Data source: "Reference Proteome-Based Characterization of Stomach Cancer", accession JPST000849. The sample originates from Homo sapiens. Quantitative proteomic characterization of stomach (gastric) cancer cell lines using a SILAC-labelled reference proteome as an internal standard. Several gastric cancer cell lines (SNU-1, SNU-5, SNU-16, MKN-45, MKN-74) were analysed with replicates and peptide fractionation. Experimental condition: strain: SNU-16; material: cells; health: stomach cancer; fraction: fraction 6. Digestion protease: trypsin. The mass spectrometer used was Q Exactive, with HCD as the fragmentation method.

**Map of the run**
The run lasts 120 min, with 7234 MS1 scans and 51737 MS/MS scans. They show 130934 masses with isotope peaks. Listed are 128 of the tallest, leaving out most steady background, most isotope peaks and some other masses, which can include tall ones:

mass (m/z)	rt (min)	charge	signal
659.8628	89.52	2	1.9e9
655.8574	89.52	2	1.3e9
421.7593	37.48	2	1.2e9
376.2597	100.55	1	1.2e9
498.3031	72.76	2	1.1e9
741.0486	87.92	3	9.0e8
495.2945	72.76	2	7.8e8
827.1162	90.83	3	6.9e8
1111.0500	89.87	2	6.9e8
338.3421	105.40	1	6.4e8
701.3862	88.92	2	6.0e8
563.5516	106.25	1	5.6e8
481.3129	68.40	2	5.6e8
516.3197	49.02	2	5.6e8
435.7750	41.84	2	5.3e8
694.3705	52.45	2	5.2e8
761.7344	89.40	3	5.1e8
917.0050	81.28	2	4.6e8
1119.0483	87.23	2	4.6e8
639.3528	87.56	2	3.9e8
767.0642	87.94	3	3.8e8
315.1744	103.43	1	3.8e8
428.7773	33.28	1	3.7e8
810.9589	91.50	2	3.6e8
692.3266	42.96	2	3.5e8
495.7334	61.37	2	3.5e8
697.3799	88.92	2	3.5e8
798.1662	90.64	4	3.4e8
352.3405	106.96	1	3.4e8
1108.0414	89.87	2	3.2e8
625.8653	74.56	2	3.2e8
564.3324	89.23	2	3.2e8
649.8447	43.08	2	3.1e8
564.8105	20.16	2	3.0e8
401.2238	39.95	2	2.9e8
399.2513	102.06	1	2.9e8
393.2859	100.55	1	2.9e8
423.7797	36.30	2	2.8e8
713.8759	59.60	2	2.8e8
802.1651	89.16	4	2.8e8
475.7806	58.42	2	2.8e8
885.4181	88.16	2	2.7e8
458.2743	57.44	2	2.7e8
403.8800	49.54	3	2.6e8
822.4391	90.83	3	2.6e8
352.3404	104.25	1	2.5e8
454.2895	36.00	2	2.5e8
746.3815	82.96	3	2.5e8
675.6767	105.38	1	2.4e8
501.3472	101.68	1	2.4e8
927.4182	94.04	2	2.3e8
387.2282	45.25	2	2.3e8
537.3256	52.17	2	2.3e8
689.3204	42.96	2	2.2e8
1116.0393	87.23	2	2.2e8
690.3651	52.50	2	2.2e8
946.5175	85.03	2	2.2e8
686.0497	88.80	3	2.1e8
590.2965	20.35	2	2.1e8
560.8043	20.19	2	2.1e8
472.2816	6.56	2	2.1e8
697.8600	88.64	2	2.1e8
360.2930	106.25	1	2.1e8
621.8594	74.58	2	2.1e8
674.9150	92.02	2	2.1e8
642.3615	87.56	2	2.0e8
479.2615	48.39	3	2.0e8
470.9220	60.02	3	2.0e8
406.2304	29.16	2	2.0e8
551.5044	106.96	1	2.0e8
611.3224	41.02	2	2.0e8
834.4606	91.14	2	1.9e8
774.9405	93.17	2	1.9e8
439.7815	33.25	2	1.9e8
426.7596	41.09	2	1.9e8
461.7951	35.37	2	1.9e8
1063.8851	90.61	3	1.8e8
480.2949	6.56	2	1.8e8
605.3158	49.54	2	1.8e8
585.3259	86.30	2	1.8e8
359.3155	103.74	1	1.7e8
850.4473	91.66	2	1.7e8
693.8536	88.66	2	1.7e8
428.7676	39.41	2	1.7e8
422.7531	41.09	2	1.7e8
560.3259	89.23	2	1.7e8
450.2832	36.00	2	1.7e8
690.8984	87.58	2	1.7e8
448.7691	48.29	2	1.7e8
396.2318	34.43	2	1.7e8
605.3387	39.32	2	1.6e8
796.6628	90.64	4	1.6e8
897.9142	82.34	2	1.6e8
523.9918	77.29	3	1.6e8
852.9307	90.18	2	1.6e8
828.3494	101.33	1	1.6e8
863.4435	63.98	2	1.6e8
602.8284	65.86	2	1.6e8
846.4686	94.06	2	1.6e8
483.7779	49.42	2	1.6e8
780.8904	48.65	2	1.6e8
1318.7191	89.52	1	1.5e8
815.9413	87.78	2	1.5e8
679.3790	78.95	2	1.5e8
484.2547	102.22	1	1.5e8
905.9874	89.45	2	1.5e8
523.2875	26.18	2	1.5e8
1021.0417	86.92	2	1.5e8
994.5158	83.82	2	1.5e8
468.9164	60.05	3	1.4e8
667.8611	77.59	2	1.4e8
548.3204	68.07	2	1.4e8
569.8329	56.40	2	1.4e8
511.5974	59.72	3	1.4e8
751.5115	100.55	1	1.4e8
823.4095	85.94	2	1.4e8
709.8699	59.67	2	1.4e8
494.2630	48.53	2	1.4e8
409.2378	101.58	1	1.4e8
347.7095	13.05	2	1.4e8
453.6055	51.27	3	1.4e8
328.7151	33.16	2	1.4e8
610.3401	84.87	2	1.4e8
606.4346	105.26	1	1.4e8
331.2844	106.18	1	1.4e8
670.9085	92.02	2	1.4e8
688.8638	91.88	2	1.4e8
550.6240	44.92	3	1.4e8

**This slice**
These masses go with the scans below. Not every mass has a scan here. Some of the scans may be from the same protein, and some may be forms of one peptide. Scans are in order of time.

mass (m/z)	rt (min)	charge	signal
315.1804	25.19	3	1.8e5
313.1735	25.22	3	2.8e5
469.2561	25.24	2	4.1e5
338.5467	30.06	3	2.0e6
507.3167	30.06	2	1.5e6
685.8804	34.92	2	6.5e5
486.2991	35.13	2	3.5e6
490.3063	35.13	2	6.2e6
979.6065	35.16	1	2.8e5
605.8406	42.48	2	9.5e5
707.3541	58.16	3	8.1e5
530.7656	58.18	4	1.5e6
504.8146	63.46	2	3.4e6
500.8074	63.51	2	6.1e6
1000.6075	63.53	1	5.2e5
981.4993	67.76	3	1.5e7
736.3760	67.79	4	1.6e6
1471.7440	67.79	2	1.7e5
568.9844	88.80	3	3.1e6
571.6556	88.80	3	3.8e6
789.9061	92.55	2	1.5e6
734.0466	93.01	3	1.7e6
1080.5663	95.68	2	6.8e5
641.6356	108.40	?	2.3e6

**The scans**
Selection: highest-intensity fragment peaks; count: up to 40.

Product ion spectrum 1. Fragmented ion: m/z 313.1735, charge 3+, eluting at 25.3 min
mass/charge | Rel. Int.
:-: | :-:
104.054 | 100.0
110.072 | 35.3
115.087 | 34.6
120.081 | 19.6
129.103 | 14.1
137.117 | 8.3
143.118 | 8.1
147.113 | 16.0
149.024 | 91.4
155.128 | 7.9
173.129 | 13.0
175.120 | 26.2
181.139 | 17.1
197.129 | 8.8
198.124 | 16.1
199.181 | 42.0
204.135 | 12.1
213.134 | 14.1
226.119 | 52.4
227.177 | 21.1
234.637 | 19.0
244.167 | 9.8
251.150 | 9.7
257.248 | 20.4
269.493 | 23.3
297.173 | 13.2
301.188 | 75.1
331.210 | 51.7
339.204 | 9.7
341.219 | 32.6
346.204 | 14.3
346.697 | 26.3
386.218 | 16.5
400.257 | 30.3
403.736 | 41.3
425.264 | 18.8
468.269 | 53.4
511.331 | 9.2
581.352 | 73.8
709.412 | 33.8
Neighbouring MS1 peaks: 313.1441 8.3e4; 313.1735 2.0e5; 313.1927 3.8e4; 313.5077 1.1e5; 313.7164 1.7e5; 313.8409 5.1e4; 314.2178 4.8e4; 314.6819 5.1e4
Best candidate: MPQLHGVR - 99%
Interpreted peaks:
imm M 104.054
y5 581.352
y4 468.269
int. PQ 226.119
y3 331.210
y7++ 403.736
imm H 110.072
y6 709.412
y6-NH3++ 346.697
y1 175.120
y7+++ 269.493
y4++ 234.637
int. PQ-CO 198.124
int. PQL 339.204
int. LH 251.150

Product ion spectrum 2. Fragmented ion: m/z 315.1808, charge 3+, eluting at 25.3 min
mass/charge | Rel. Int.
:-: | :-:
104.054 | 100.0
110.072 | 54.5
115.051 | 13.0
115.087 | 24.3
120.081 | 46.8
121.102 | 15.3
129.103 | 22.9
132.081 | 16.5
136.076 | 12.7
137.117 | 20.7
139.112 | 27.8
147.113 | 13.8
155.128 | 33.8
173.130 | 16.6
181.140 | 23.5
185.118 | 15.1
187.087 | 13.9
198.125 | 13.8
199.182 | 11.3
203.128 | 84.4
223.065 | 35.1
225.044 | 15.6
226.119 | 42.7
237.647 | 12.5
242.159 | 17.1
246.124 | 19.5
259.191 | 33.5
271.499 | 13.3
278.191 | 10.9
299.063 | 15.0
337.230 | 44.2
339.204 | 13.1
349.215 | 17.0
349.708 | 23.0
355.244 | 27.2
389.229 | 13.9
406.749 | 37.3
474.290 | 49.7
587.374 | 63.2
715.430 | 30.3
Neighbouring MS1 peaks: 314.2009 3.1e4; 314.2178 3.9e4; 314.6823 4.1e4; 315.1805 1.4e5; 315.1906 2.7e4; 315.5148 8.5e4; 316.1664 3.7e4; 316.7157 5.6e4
Against scan 1, the neutral mass is about 6.02 Da heavier. Shifted by that mass, divided by the ion's charge: scan 1's y1 to 181.140, y3 to 337.230, y4 to 474.290, y4++ to 237.647, y5 to 587.374.
Best candidate: MPQLHGVR[Label:13C(6)] - 99%
Interpreted peaks:
imm M 104.054
y5 587.374
imm H 110.072
y4 474.290
y3 337.230
y7++ 406.749
y6 715.430
y1 181.140
y6-NH3++ 349.708
y7+++ 271.499
int. PQL 339.204
y4++ 237.647

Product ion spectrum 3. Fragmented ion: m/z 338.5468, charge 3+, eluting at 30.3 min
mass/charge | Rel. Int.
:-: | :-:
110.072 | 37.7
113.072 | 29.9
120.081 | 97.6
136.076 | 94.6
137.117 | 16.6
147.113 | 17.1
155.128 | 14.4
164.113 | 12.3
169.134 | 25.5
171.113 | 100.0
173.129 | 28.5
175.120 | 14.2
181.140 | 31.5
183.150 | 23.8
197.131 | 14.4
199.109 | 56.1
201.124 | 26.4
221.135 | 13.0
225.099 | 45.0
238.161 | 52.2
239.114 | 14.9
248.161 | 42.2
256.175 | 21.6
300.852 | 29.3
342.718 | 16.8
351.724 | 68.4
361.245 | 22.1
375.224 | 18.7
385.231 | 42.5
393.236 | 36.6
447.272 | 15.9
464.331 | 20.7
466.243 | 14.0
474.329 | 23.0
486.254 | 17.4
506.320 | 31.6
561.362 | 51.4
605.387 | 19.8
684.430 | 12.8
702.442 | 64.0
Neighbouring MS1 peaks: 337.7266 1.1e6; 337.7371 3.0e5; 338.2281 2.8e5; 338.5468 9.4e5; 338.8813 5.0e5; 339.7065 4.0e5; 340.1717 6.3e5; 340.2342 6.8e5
Best candidate: IPTPVIHTK[Label:13C(6)15N(2)] - 99%
Interpreted peaks:
y6++ 351.724
y6 702.442
y2-H2O 238.161
imm H 110.072
y3 393.236
y4 506.320
y8+++ 300.852
a2 183.150
y2 256.175
y5 605.387
y3-H2O 375.224
y6-H2O++ 342.718
y1-H2O 137.117
int. PVIH 447.272
y1 155.128
y6-H2O 684.430

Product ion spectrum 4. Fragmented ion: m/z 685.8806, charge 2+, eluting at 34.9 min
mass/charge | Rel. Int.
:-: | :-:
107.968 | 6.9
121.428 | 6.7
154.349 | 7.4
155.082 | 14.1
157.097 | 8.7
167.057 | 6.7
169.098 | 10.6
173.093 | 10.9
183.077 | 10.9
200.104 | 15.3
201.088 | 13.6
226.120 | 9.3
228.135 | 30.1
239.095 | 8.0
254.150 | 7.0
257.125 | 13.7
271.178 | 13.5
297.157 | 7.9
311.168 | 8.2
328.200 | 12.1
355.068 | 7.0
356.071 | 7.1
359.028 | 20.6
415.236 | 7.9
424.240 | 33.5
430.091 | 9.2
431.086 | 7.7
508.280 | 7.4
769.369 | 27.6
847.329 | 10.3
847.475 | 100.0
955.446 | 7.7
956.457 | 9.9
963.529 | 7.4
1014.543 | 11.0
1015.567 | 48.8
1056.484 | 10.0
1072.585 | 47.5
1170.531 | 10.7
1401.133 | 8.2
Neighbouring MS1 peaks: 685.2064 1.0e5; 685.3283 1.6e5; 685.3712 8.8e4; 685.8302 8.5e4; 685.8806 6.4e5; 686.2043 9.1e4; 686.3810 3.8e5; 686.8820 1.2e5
Best candidate: VGAAGPAPGTGSGPLR[Label:13C(6)] - 85%; alternatively something else - 15%
Interpreted peaks:
y9 847.475
y11 1015.567
y12 1072.585
y9++ 424.240
b3 228.135
int. GAA 200.104
int. GP 155.082
int. GAAG 257.125
int. PA 169.098
int. AGP 226.120
b2 157.097
y9-H2O++ 415.236
int. AAGP 297.157
y11++ 508.280

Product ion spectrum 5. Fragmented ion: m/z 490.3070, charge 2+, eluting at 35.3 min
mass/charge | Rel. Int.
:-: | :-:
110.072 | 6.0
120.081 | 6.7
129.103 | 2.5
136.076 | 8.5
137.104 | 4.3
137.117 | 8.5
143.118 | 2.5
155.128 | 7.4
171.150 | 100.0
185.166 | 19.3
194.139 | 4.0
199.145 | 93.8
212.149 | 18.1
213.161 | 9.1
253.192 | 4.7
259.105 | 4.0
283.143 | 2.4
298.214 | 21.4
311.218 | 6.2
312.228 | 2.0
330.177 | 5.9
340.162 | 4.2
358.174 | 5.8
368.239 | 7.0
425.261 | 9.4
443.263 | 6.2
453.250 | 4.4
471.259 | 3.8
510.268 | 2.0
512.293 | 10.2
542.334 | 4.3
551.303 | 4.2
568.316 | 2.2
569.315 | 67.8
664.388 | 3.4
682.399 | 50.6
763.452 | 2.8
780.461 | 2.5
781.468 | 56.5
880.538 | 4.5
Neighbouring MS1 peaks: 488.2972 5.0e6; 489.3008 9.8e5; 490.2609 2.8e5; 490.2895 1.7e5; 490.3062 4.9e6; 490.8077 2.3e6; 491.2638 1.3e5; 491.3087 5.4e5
Best candidate: VVVLGSGGVGK[Label:13C(6)15N(2)] - 99%
Interpreted peaks:
a2 171.150
b2 199.145
y7 569.315
y9 781.468
y8 682.399
b3 298.214
int. VL-CO 185.166
y2 212.149
y6 512.293
y5 425.261
int. VL 213.161
y1-H2O 137.117
y1 155.128
y4 368.239
y3 311.218
y10 880.538
y7-H2O 551.303
y2-H2O 194.139
int. GSGG 259.105
y8-H2O 664.388
y9-H2O 763.452
int. VVL 312.228

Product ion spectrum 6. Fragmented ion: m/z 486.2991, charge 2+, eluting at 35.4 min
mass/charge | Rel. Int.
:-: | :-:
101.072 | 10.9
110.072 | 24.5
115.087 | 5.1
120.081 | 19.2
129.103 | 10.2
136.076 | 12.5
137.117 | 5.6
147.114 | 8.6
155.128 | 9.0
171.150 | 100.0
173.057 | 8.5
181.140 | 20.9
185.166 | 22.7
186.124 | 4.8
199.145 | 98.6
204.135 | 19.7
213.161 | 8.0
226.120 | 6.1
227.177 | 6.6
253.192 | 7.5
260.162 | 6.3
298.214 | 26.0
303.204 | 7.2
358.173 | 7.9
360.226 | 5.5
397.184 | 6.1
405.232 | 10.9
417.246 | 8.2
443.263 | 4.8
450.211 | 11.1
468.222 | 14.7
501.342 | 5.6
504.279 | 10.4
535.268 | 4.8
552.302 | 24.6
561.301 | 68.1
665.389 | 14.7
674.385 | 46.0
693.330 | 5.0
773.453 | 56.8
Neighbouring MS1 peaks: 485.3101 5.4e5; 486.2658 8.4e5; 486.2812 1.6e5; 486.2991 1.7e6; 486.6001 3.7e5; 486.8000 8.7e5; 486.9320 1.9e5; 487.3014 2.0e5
Relative to scan 5, this peptide measures about 8.02 Da lighter. Recurring here: scan 5's b2 and b3. Moved by the same mass: that scan's y1 to 147.114, y2 to 204.135, y3 to 303.204, y4 to 360.226, y5 to 417.246.
Best candidate: VVVLGSGGVGK - 99%
Interpreted peaks:
a2 171.150
b2 199.145
y7 561.301
y9 773.453
y8 674.385
b3 298.214
int. VL-CO 185.166
y2 204.135
y6 504.279
y1-H2O 129.103
y1 147.114
y5 417.246
int. VL 213.161
y3 303.204
y4 360.226
y2-H2O 186.124

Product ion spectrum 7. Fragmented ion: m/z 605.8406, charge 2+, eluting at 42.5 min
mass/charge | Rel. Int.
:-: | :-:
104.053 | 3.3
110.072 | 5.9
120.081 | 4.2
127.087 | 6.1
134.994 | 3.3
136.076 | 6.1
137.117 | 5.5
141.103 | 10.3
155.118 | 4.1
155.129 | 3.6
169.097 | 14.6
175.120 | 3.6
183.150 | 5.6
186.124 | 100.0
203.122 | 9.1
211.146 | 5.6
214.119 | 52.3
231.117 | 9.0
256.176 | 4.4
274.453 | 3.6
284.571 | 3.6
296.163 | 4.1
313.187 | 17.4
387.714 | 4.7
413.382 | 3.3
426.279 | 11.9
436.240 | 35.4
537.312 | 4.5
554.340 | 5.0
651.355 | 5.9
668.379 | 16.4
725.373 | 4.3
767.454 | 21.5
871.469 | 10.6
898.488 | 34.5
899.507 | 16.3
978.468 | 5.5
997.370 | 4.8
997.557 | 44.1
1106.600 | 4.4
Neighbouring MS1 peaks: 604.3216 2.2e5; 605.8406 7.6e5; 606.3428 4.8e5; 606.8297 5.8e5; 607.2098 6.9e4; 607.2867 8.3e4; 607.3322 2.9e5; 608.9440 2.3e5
Best candidate: NVVMVNQGLTK[Label:13C(6)15N(2)] - 99%
Interpreted peaks:
a2 186.124
b2 214.119
y9 997.557
y8 898.488
y7 767.454
b3 313.187
y6 668.379
y4 426.279
int. VM-CO 203.122
int. VM 231.117
y6-NH3 651.355
y1-H2O 137.117
y5 554.340
y5-NH3 537.312
y2 256.176
b3-NH3 296.163
y1 155.129
imm M 104.053

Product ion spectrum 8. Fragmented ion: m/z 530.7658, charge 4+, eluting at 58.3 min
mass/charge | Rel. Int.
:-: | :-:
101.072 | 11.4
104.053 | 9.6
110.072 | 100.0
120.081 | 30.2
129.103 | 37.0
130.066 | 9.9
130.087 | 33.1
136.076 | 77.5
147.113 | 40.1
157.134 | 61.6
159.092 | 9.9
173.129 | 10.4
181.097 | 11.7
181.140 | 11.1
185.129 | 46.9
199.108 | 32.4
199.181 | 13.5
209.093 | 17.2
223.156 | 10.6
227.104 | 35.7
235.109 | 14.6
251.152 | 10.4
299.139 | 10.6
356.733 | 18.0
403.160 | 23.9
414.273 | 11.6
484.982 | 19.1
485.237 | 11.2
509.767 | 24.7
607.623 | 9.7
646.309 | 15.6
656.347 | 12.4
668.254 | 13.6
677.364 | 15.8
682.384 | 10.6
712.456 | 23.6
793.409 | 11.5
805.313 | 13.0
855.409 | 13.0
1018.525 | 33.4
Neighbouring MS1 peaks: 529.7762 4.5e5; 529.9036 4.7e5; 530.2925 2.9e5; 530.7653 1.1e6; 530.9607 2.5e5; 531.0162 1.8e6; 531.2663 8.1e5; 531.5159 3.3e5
Best candidate: IAPEYYDHLPQHHSWVK - 90%
Interpreted peaks:
imm H 110.072
imm Y 136.076
a2 157.134
b2 185.129
y1 147.113
y1-H2O 129.103
int. PE 227.104
y8 1018.525
y1-NH3 130.087
int. PE-CO 199.108
y8++ 509.767
int. PE-H2O 209.093
int. PEYYD 668.254
y13++ 855.409
int. PEYYDH 805.313
y5 656.347
y6 793.409
imm Q 101.072
int. HL-CO 223.156
int. HL 251.152
imm W 159.092

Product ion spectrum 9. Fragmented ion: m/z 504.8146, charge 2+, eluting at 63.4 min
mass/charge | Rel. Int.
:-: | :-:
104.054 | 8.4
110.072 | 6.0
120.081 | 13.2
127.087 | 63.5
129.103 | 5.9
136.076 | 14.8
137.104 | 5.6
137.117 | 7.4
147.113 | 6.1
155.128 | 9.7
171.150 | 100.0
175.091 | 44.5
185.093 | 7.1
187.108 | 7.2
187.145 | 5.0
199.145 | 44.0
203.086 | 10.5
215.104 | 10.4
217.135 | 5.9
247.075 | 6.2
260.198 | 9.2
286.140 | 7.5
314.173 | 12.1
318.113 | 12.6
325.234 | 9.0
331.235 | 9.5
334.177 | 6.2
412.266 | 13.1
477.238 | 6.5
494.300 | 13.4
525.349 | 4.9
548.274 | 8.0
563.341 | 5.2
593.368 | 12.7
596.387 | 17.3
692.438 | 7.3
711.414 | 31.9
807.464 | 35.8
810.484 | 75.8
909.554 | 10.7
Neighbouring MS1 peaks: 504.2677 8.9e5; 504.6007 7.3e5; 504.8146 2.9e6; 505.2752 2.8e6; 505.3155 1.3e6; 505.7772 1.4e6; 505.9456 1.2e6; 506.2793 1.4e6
Best candidate: VVVDALSGLK[Label:13C(6)15N(2)] - 99%
Interpreted peaks:
a2 171.150
y8 810.484
b2 199.145
y7 711.414
y6 596.387
y4 412.266
int. VVD 314.173
y9 909.554
int. VD 215.104
y1 155.128
y3 325.234
int. VDA 286.140
y1-H2O 137.117
int. VD-CO 187.108
y5 525.349

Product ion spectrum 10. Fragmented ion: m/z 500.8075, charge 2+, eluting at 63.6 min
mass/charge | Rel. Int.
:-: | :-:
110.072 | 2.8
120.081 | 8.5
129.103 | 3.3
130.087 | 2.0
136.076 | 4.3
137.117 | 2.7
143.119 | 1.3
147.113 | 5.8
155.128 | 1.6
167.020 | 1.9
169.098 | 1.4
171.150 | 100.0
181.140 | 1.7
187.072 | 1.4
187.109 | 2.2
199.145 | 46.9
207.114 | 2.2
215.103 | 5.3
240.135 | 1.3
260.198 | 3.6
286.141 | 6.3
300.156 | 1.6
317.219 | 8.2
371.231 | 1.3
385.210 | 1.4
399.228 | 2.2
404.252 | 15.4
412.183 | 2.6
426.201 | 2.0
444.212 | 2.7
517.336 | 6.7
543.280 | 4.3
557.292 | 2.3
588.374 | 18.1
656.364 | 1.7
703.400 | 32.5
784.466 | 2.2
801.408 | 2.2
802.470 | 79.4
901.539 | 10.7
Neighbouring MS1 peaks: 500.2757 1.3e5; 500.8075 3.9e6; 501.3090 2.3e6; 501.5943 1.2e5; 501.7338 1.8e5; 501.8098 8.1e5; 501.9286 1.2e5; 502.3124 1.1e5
Relative to scan 9, this peptide measures about 8.01 Da lighter. Shared peaks include scan 9's b2. Shifted by that mass: that scan's y1 to 147.113, y3 to 317.219, y4 to 404.252, y5 to 517.336, y6 to 588.374.
Best candidate: VVVDALSGLK - 99%
Interpreted peaks:
a2 171.150
y8 802.470
b2 199.145
y7 703.400
y6 588.374
y4 404.252
y9 901.539
y3 317.219
y5 517.336
int. VDA 286.141
y1 147.113
int. VD 215.103
y2 260.198
y1-H2O 129.103
int. VD-CO 187.109
int. VDAL 399.228
y8-H2O 784.466
y1-NH3 130.087
int. DAL 300.156
int. DA 187.072
int. VVDA 385.210
int. LSGL 371.231

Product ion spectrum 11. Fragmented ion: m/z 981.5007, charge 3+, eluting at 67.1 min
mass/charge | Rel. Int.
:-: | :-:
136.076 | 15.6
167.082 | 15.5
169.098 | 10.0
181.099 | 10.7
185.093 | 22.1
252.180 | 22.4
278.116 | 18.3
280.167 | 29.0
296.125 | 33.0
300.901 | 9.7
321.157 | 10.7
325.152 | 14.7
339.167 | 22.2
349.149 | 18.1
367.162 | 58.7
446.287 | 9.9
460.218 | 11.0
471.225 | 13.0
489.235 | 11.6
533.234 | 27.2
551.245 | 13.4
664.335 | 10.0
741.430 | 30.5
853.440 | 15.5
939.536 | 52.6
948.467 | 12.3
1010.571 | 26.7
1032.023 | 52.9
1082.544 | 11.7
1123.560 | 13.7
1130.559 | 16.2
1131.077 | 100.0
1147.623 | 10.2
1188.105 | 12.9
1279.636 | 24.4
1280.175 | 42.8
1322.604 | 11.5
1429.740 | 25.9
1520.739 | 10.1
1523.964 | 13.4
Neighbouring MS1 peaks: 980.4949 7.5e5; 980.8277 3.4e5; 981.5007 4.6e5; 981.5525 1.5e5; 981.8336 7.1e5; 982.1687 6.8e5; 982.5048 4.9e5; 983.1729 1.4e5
Best candidate: EPSAPSIPTPAYQSSPAGGHAPTPPTPAPR[Label:13C(6)] - 90%
Interpreted peaks:
y23++ 1131.077
b4-H2O 367.162
y21++ 1032.023
y9 939.536
b3-H2O 296.125
y7 741.430
y10 1010.571
y15 1429.740
y26++ 1279.636
int. PS 185.093
imm Y 136.076
int. PS-H2O 167.082
b6-H2O 551.245
y22++ 1082.544
b13-NH3 1322.604
int. PAYQ 460.218
y11 1147.623
b7-H2O 664.335
int. AP 169.098
y4 446.287

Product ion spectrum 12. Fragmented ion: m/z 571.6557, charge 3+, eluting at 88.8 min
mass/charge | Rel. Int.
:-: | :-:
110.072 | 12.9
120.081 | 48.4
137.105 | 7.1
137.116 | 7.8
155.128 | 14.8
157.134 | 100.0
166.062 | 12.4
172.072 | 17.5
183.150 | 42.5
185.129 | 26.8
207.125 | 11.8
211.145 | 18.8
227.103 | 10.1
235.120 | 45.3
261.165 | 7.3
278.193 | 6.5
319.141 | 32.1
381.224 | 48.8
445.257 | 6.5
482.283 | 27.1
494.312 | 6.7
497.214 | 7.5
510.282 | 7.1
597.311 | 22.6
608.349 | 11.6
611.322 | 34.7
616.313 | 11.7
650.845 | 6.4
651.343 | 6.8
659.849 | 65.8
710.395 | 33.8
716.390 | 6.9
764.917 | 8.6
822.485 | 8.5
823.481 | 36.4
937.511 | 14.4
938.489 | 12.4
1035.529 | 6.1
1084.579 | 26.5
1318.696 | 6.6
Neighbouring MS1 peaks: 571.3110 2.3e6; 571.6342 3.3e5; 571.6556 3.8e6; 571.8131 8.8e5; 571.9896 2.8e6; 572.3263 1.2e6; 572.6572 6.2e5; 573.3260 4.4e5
Best candidate: ALPLPHFDTINLPEK[Label:13C(6)15N(2)] - 99%
Interpreted peaks:
a2 157.134
y11++ 659.849
y3 381.224
imm F 120.081
int. PH 235.120
int. LP-CO 183.150
y10++ 611.322
b2 185.129
y9 1084.579
int. LP 211.145
y1 155.128
y8 937.511
imm H 110.072
int. PH-CO 207.125
y5 608.349
int. PE 227.103
y13++ 764.917
y7 822.485
y1-H2O 137.116
int. PHFD 497.214
y13+++ 510.282
y12++ 716.390
y11-NH3++ 651.343
y4 494.312
y11 1318.696
int. PLPH 445.257
y11-H2O++ 650.845

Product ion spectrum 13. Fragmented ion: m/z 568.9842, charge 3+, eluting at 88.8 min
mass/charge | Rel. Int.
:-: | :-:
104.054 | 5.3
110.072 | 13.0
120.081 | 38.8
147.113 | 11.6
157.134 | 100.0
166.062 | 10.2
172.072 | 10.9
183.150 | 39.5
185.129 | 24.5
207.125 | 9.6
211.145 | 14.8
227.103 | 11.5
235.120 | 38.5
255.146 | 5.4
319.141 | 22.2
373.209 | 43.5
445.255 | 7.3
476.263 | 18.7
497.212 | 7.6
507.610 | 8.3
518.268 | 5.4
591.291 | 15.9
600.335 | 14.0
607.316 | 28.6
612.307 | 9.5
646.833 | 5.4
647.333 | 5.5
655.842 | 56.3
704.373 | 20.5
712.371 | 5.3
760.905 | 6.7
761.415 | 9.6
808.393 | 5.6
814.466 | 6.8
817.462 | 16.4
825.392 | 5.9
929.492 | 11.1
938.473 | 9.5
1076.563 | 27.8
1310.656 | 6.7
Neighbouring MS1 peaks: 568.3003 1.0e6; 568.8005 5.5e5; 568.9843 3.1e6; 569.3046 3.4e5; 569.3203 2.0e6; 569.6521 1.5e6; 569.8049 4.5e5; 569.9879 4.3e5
Relative to scan 12, this peptide measures about 8.01 Da lighter. Shared peaks include scan 12's b2. Shifted by that mass: that scan's y1 to 147.113, y3 to 373.209, y5 to 600.335, y7 to 814.466, y8 to 929.492.
Best candidate: ALPLPHFDTINLPEK - 99%
Interpreted peaks:
a2 157.134
y11++ 655.842
y3 373.209
int. LP-CO 183.150
imm F 120.081
int. PH 235.120
y10++ 607.316
y9 1076.563
b2 185.129
y14++ 817.462
int. LP 211.145
y5 600.335
imm H 110.072
y1 147.113
int. PE 227.103
y8 929.492
int. PH-CO 207.125
y13+++ 507.610
int. PHFD 497.212
int. PLPH 445.255
y7 814.466
y13++ 760.905
y11 1310.656
y11-NH3++ 647.333
y11-H2O++ 646.833
y12++ 712.371

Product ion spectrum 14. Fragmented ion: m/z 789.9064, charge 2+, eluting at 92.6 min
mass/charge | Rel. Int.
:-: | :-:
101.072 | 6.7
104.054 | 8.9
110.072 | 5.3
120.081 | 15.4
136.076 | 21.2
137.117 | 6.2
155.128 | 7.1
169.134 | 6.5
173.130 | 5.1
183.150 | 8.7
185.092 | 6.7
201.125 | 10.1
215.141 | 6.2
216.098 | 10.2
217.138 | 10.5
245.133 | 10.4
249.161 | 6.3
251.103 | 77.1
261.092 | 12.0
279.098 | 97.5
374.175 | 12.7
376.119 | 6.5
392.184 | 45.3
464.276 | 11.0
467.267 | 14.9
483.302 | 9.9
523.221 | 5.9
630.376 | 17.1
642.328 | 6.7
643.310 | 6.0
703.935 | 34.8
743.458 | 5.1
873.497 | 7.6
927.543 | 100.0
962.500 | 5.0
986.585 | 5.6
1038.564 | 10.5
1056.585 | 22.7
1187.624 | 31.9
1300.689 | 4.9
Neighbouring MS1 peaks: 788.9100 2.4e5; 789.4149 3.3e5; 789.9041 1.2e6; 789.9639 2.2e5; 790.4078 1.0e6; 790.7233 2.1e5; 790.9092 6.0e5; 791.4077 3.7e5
Best candidate: DYIMEPSIFNTLK[Label:13C(6)15N(2)] - 99%
Interpreted peaks:
y8 927.543
b2 279.098
a2 251.103
b3 392.184
y10 1187.624
y9 1056.585
imm Y 136.076
y5 630.376
imm F 120.081
b3-H2O 374.175
b2-H2O 261.092
y8++ 464.276
int. IM-CO 217.138
y9-H2O 1038.564
int. IM 245.133
int. NT 216.098
int. SI 201.125
y4 483.302
imm M 104.054
y1 155.128
int. PS 185.092
y1-H2O 137.117
int. TL 215.141
b4 523.221
int. SI-CO 173.130
y6 743.458

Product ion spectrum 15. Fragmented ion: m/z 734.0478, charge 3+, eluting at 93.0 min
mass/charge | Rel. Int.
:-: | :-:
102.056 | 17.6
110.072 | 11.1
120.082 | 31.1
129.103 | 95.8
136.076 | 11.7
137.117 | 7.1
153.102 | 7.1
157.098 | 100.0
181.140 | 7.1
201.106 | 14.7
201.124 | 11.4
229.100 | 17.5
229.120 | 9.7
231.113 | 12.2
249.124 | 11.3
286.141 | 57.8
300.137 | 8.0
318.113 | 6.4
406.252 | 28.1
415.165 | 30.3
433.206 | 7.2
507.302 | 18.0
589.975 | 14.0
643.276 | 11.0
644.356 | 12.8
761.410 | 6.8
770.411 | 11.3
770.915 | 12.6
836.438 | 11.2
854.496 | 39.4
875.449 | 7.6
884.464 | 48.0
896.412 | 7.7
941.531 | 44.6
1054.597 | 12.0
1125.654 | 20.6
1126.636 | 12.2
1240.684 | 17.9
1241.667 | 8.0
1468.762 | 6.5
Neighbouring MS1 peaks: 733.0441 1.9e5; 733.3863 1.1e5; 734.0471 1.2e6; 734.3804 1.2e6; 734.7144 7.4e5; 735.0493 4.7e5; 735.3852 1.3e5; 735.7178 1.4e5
Best candidate: GVEFPMADLDALSPIHTPQR[Label:13C(6)] - 99%
Interpreted peaks:
b2 157.098
a2 129.103
b3 286.141
y16++ 884.464
y8 941.531
y7 854.496
imm F 120.082
int. PMAD 415.165
y3 406.252
y10 1125.654
y4 507.302
y11 1240.684
imm E 102.056
int. PM 229.100
int. PM-CO 201.106
y5 644.356
y14++ M+1 770.915
int. LS 201.124
y14++ 770.411
imm H 110.072
int. PMADLD 643.276
int. VE 229.120
int. PMA 300.137
y16-H2O++ 875.449
b4 433.206
y1 181.140
y14-H2O++ 761.410
int. MAD 318.113

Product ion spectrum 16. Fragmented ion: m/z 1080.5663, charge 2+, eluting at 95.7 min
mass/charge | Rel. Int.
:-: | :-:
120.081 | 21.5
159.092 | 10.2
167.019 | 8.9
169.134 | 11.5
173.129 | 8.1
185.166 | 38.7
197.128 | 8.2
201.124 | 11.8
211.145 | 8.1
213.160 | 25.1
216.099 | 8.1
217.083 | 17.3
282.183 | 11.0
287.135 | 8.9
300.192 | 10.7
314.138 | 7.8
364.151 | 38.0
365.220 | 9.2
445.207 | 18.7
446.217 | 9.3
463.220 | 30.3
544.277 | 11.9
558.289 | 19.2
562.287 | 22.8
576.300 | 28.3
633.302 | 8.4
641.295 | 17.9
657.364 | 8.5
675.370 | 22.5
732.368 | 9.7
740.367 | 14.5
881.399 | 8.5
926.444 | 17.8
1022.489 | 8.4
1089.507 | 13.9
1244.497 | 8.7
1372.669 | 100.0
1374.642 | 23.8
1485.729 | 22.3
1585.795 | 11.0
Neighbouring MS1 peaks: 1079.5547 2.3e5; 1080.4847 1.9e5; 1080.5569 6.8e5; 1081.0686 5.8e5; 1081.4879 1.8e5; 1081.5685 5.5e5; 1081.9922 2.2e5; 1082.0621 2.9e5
Best candidate: VISEFVIPSVYWVEDQNK[Label:13C(6)15N(2)] - 99%
Interpreted peaks:
y11 1372.669
a2 185.166
int. SEF 364.151
int. SEFV 463.220
b5 576.300
b2 213.160
b6 675.370
y12 1485.729
imm F 120.081
b5-H2O 558.289
y5 641.295
y7 926.444
int. SE 217.083
y6 740.367
y8 1089.507
int. IS 201.124
b3-H2O 282.183
b3 300.192
imm W 159.092
int. PSVYWV 732.368
b6-H2O 657.364
int. PSVYW 633.302
int. IS-CO 173.129
int. IP 211.145

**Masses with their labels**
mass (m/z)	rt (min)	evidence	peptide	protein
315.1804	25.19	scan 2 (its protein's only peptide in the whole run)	MPQLHGVR[Label:13C(6)]	ORMDL1 (rests on one peptide)
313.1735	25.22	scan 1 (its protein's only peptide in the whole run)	MPQLHGVR	ORMDL1 (rests on one peptide)
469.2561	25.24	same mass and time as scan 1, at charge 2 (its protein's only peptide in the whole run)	MPQLHGVR	ORMDL1 (rests on one peptide)
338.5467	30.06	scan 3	IPTPVIHTK[Label:13C(6)15N(2)]	CKMT1A
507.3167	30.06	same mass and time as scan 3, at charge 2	IPTPVIHTK[Label:13C(6)15N(2)]	CKMT1A
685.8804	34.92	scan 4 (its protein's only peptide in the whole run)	VGAAGPAPGTGSGPLR[Label:13C(6)]	HECTD3 (rests on one peptide)
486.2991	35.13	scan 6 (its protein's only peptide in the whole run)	VVVLGSGGVGK	RAP2C (or a close relative) (rests on one peptide)
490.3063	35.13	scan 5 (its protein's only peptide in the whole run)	VVVLGSGGVGK[Label:13C(6)15N(2)]	RAP2C (or a close relative) (rests on one peptide)
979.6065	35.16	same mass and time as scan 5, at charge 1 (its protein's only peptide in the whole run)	VVVLGSGGVGK[Label:13C(6)15N(2)]	RAP2C (or a close relative) (rests on one peptide)
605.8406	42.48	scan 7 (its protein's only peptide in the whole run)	NVVMVNQGLTK[Label:13C(6)15N(2)]	CCNB1 (rests on one peptide)
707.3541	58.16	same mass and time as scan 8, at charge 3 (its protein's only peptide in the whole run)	IAPEYYDHLPQHHSWVK	DEGS2 (rests on one peptide)
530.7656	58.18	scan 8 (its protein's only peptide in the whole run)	IAPEYYDHLPQHHSWVK	DEGS2 (rests on one peptide)
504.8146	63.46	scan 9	VVVDALSGLK[Label:13C(6)15N(2)]	CKMT1A
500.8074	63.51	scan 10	VVVDALSGLK	CKMT1A
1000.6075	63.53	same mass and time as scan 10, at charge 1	VVVDALSGLK	CKMT1A
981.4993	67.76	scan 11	EPSAPSIPTPAYQSSPAGGHAPTPPTPAPR[Label:13C(6)]	PDCD6IP
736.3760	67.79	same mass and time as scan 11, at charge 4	EPSAPSIPTPAYQSSPAGGHAPTPPTPAPR[Label:13C(6)]	PDCD6IP
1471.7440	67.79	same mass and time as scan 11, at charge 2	EPSAPSIPTPAYQSSPAGGHAPTPPTPAPR[Label:13C(6)]	PDCD6IP
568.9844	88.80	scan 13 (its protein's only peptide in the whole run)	ALPLPHFDTINLPEK	TPX2 (rests on one peptide)
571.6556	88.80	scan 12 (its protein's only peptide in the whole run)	ALPLPHFDTINLPEK[Label:13C(6)15N(2)]	TPX2 (rests on one peptide)
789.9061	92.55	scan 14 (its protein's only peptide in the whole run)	DYIMEPSIFNTLK[Label:13C(6)15N(2)]	NELFCD (rests on one peptide)
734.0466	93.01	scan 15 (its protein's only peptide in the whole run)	GVEFPMADLDALSPIHTPQR[Label:13C(6)]	TOM1L2 (rests on one peptide)
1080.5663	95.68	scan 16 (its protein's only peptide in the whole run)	VISEFVIPSVYWVEDQNK[Label:13C(6)15N(2)]	MKRN2 (rests on one peptide)
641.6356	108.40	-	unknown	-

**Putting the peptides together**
- Scans 3, 9 and 10: 2 peptides of Creatine kinase U-type, mitochondrial (CKMT1A, P12532). These scans cover residues 190-199 and 408-416 of its 417 residues.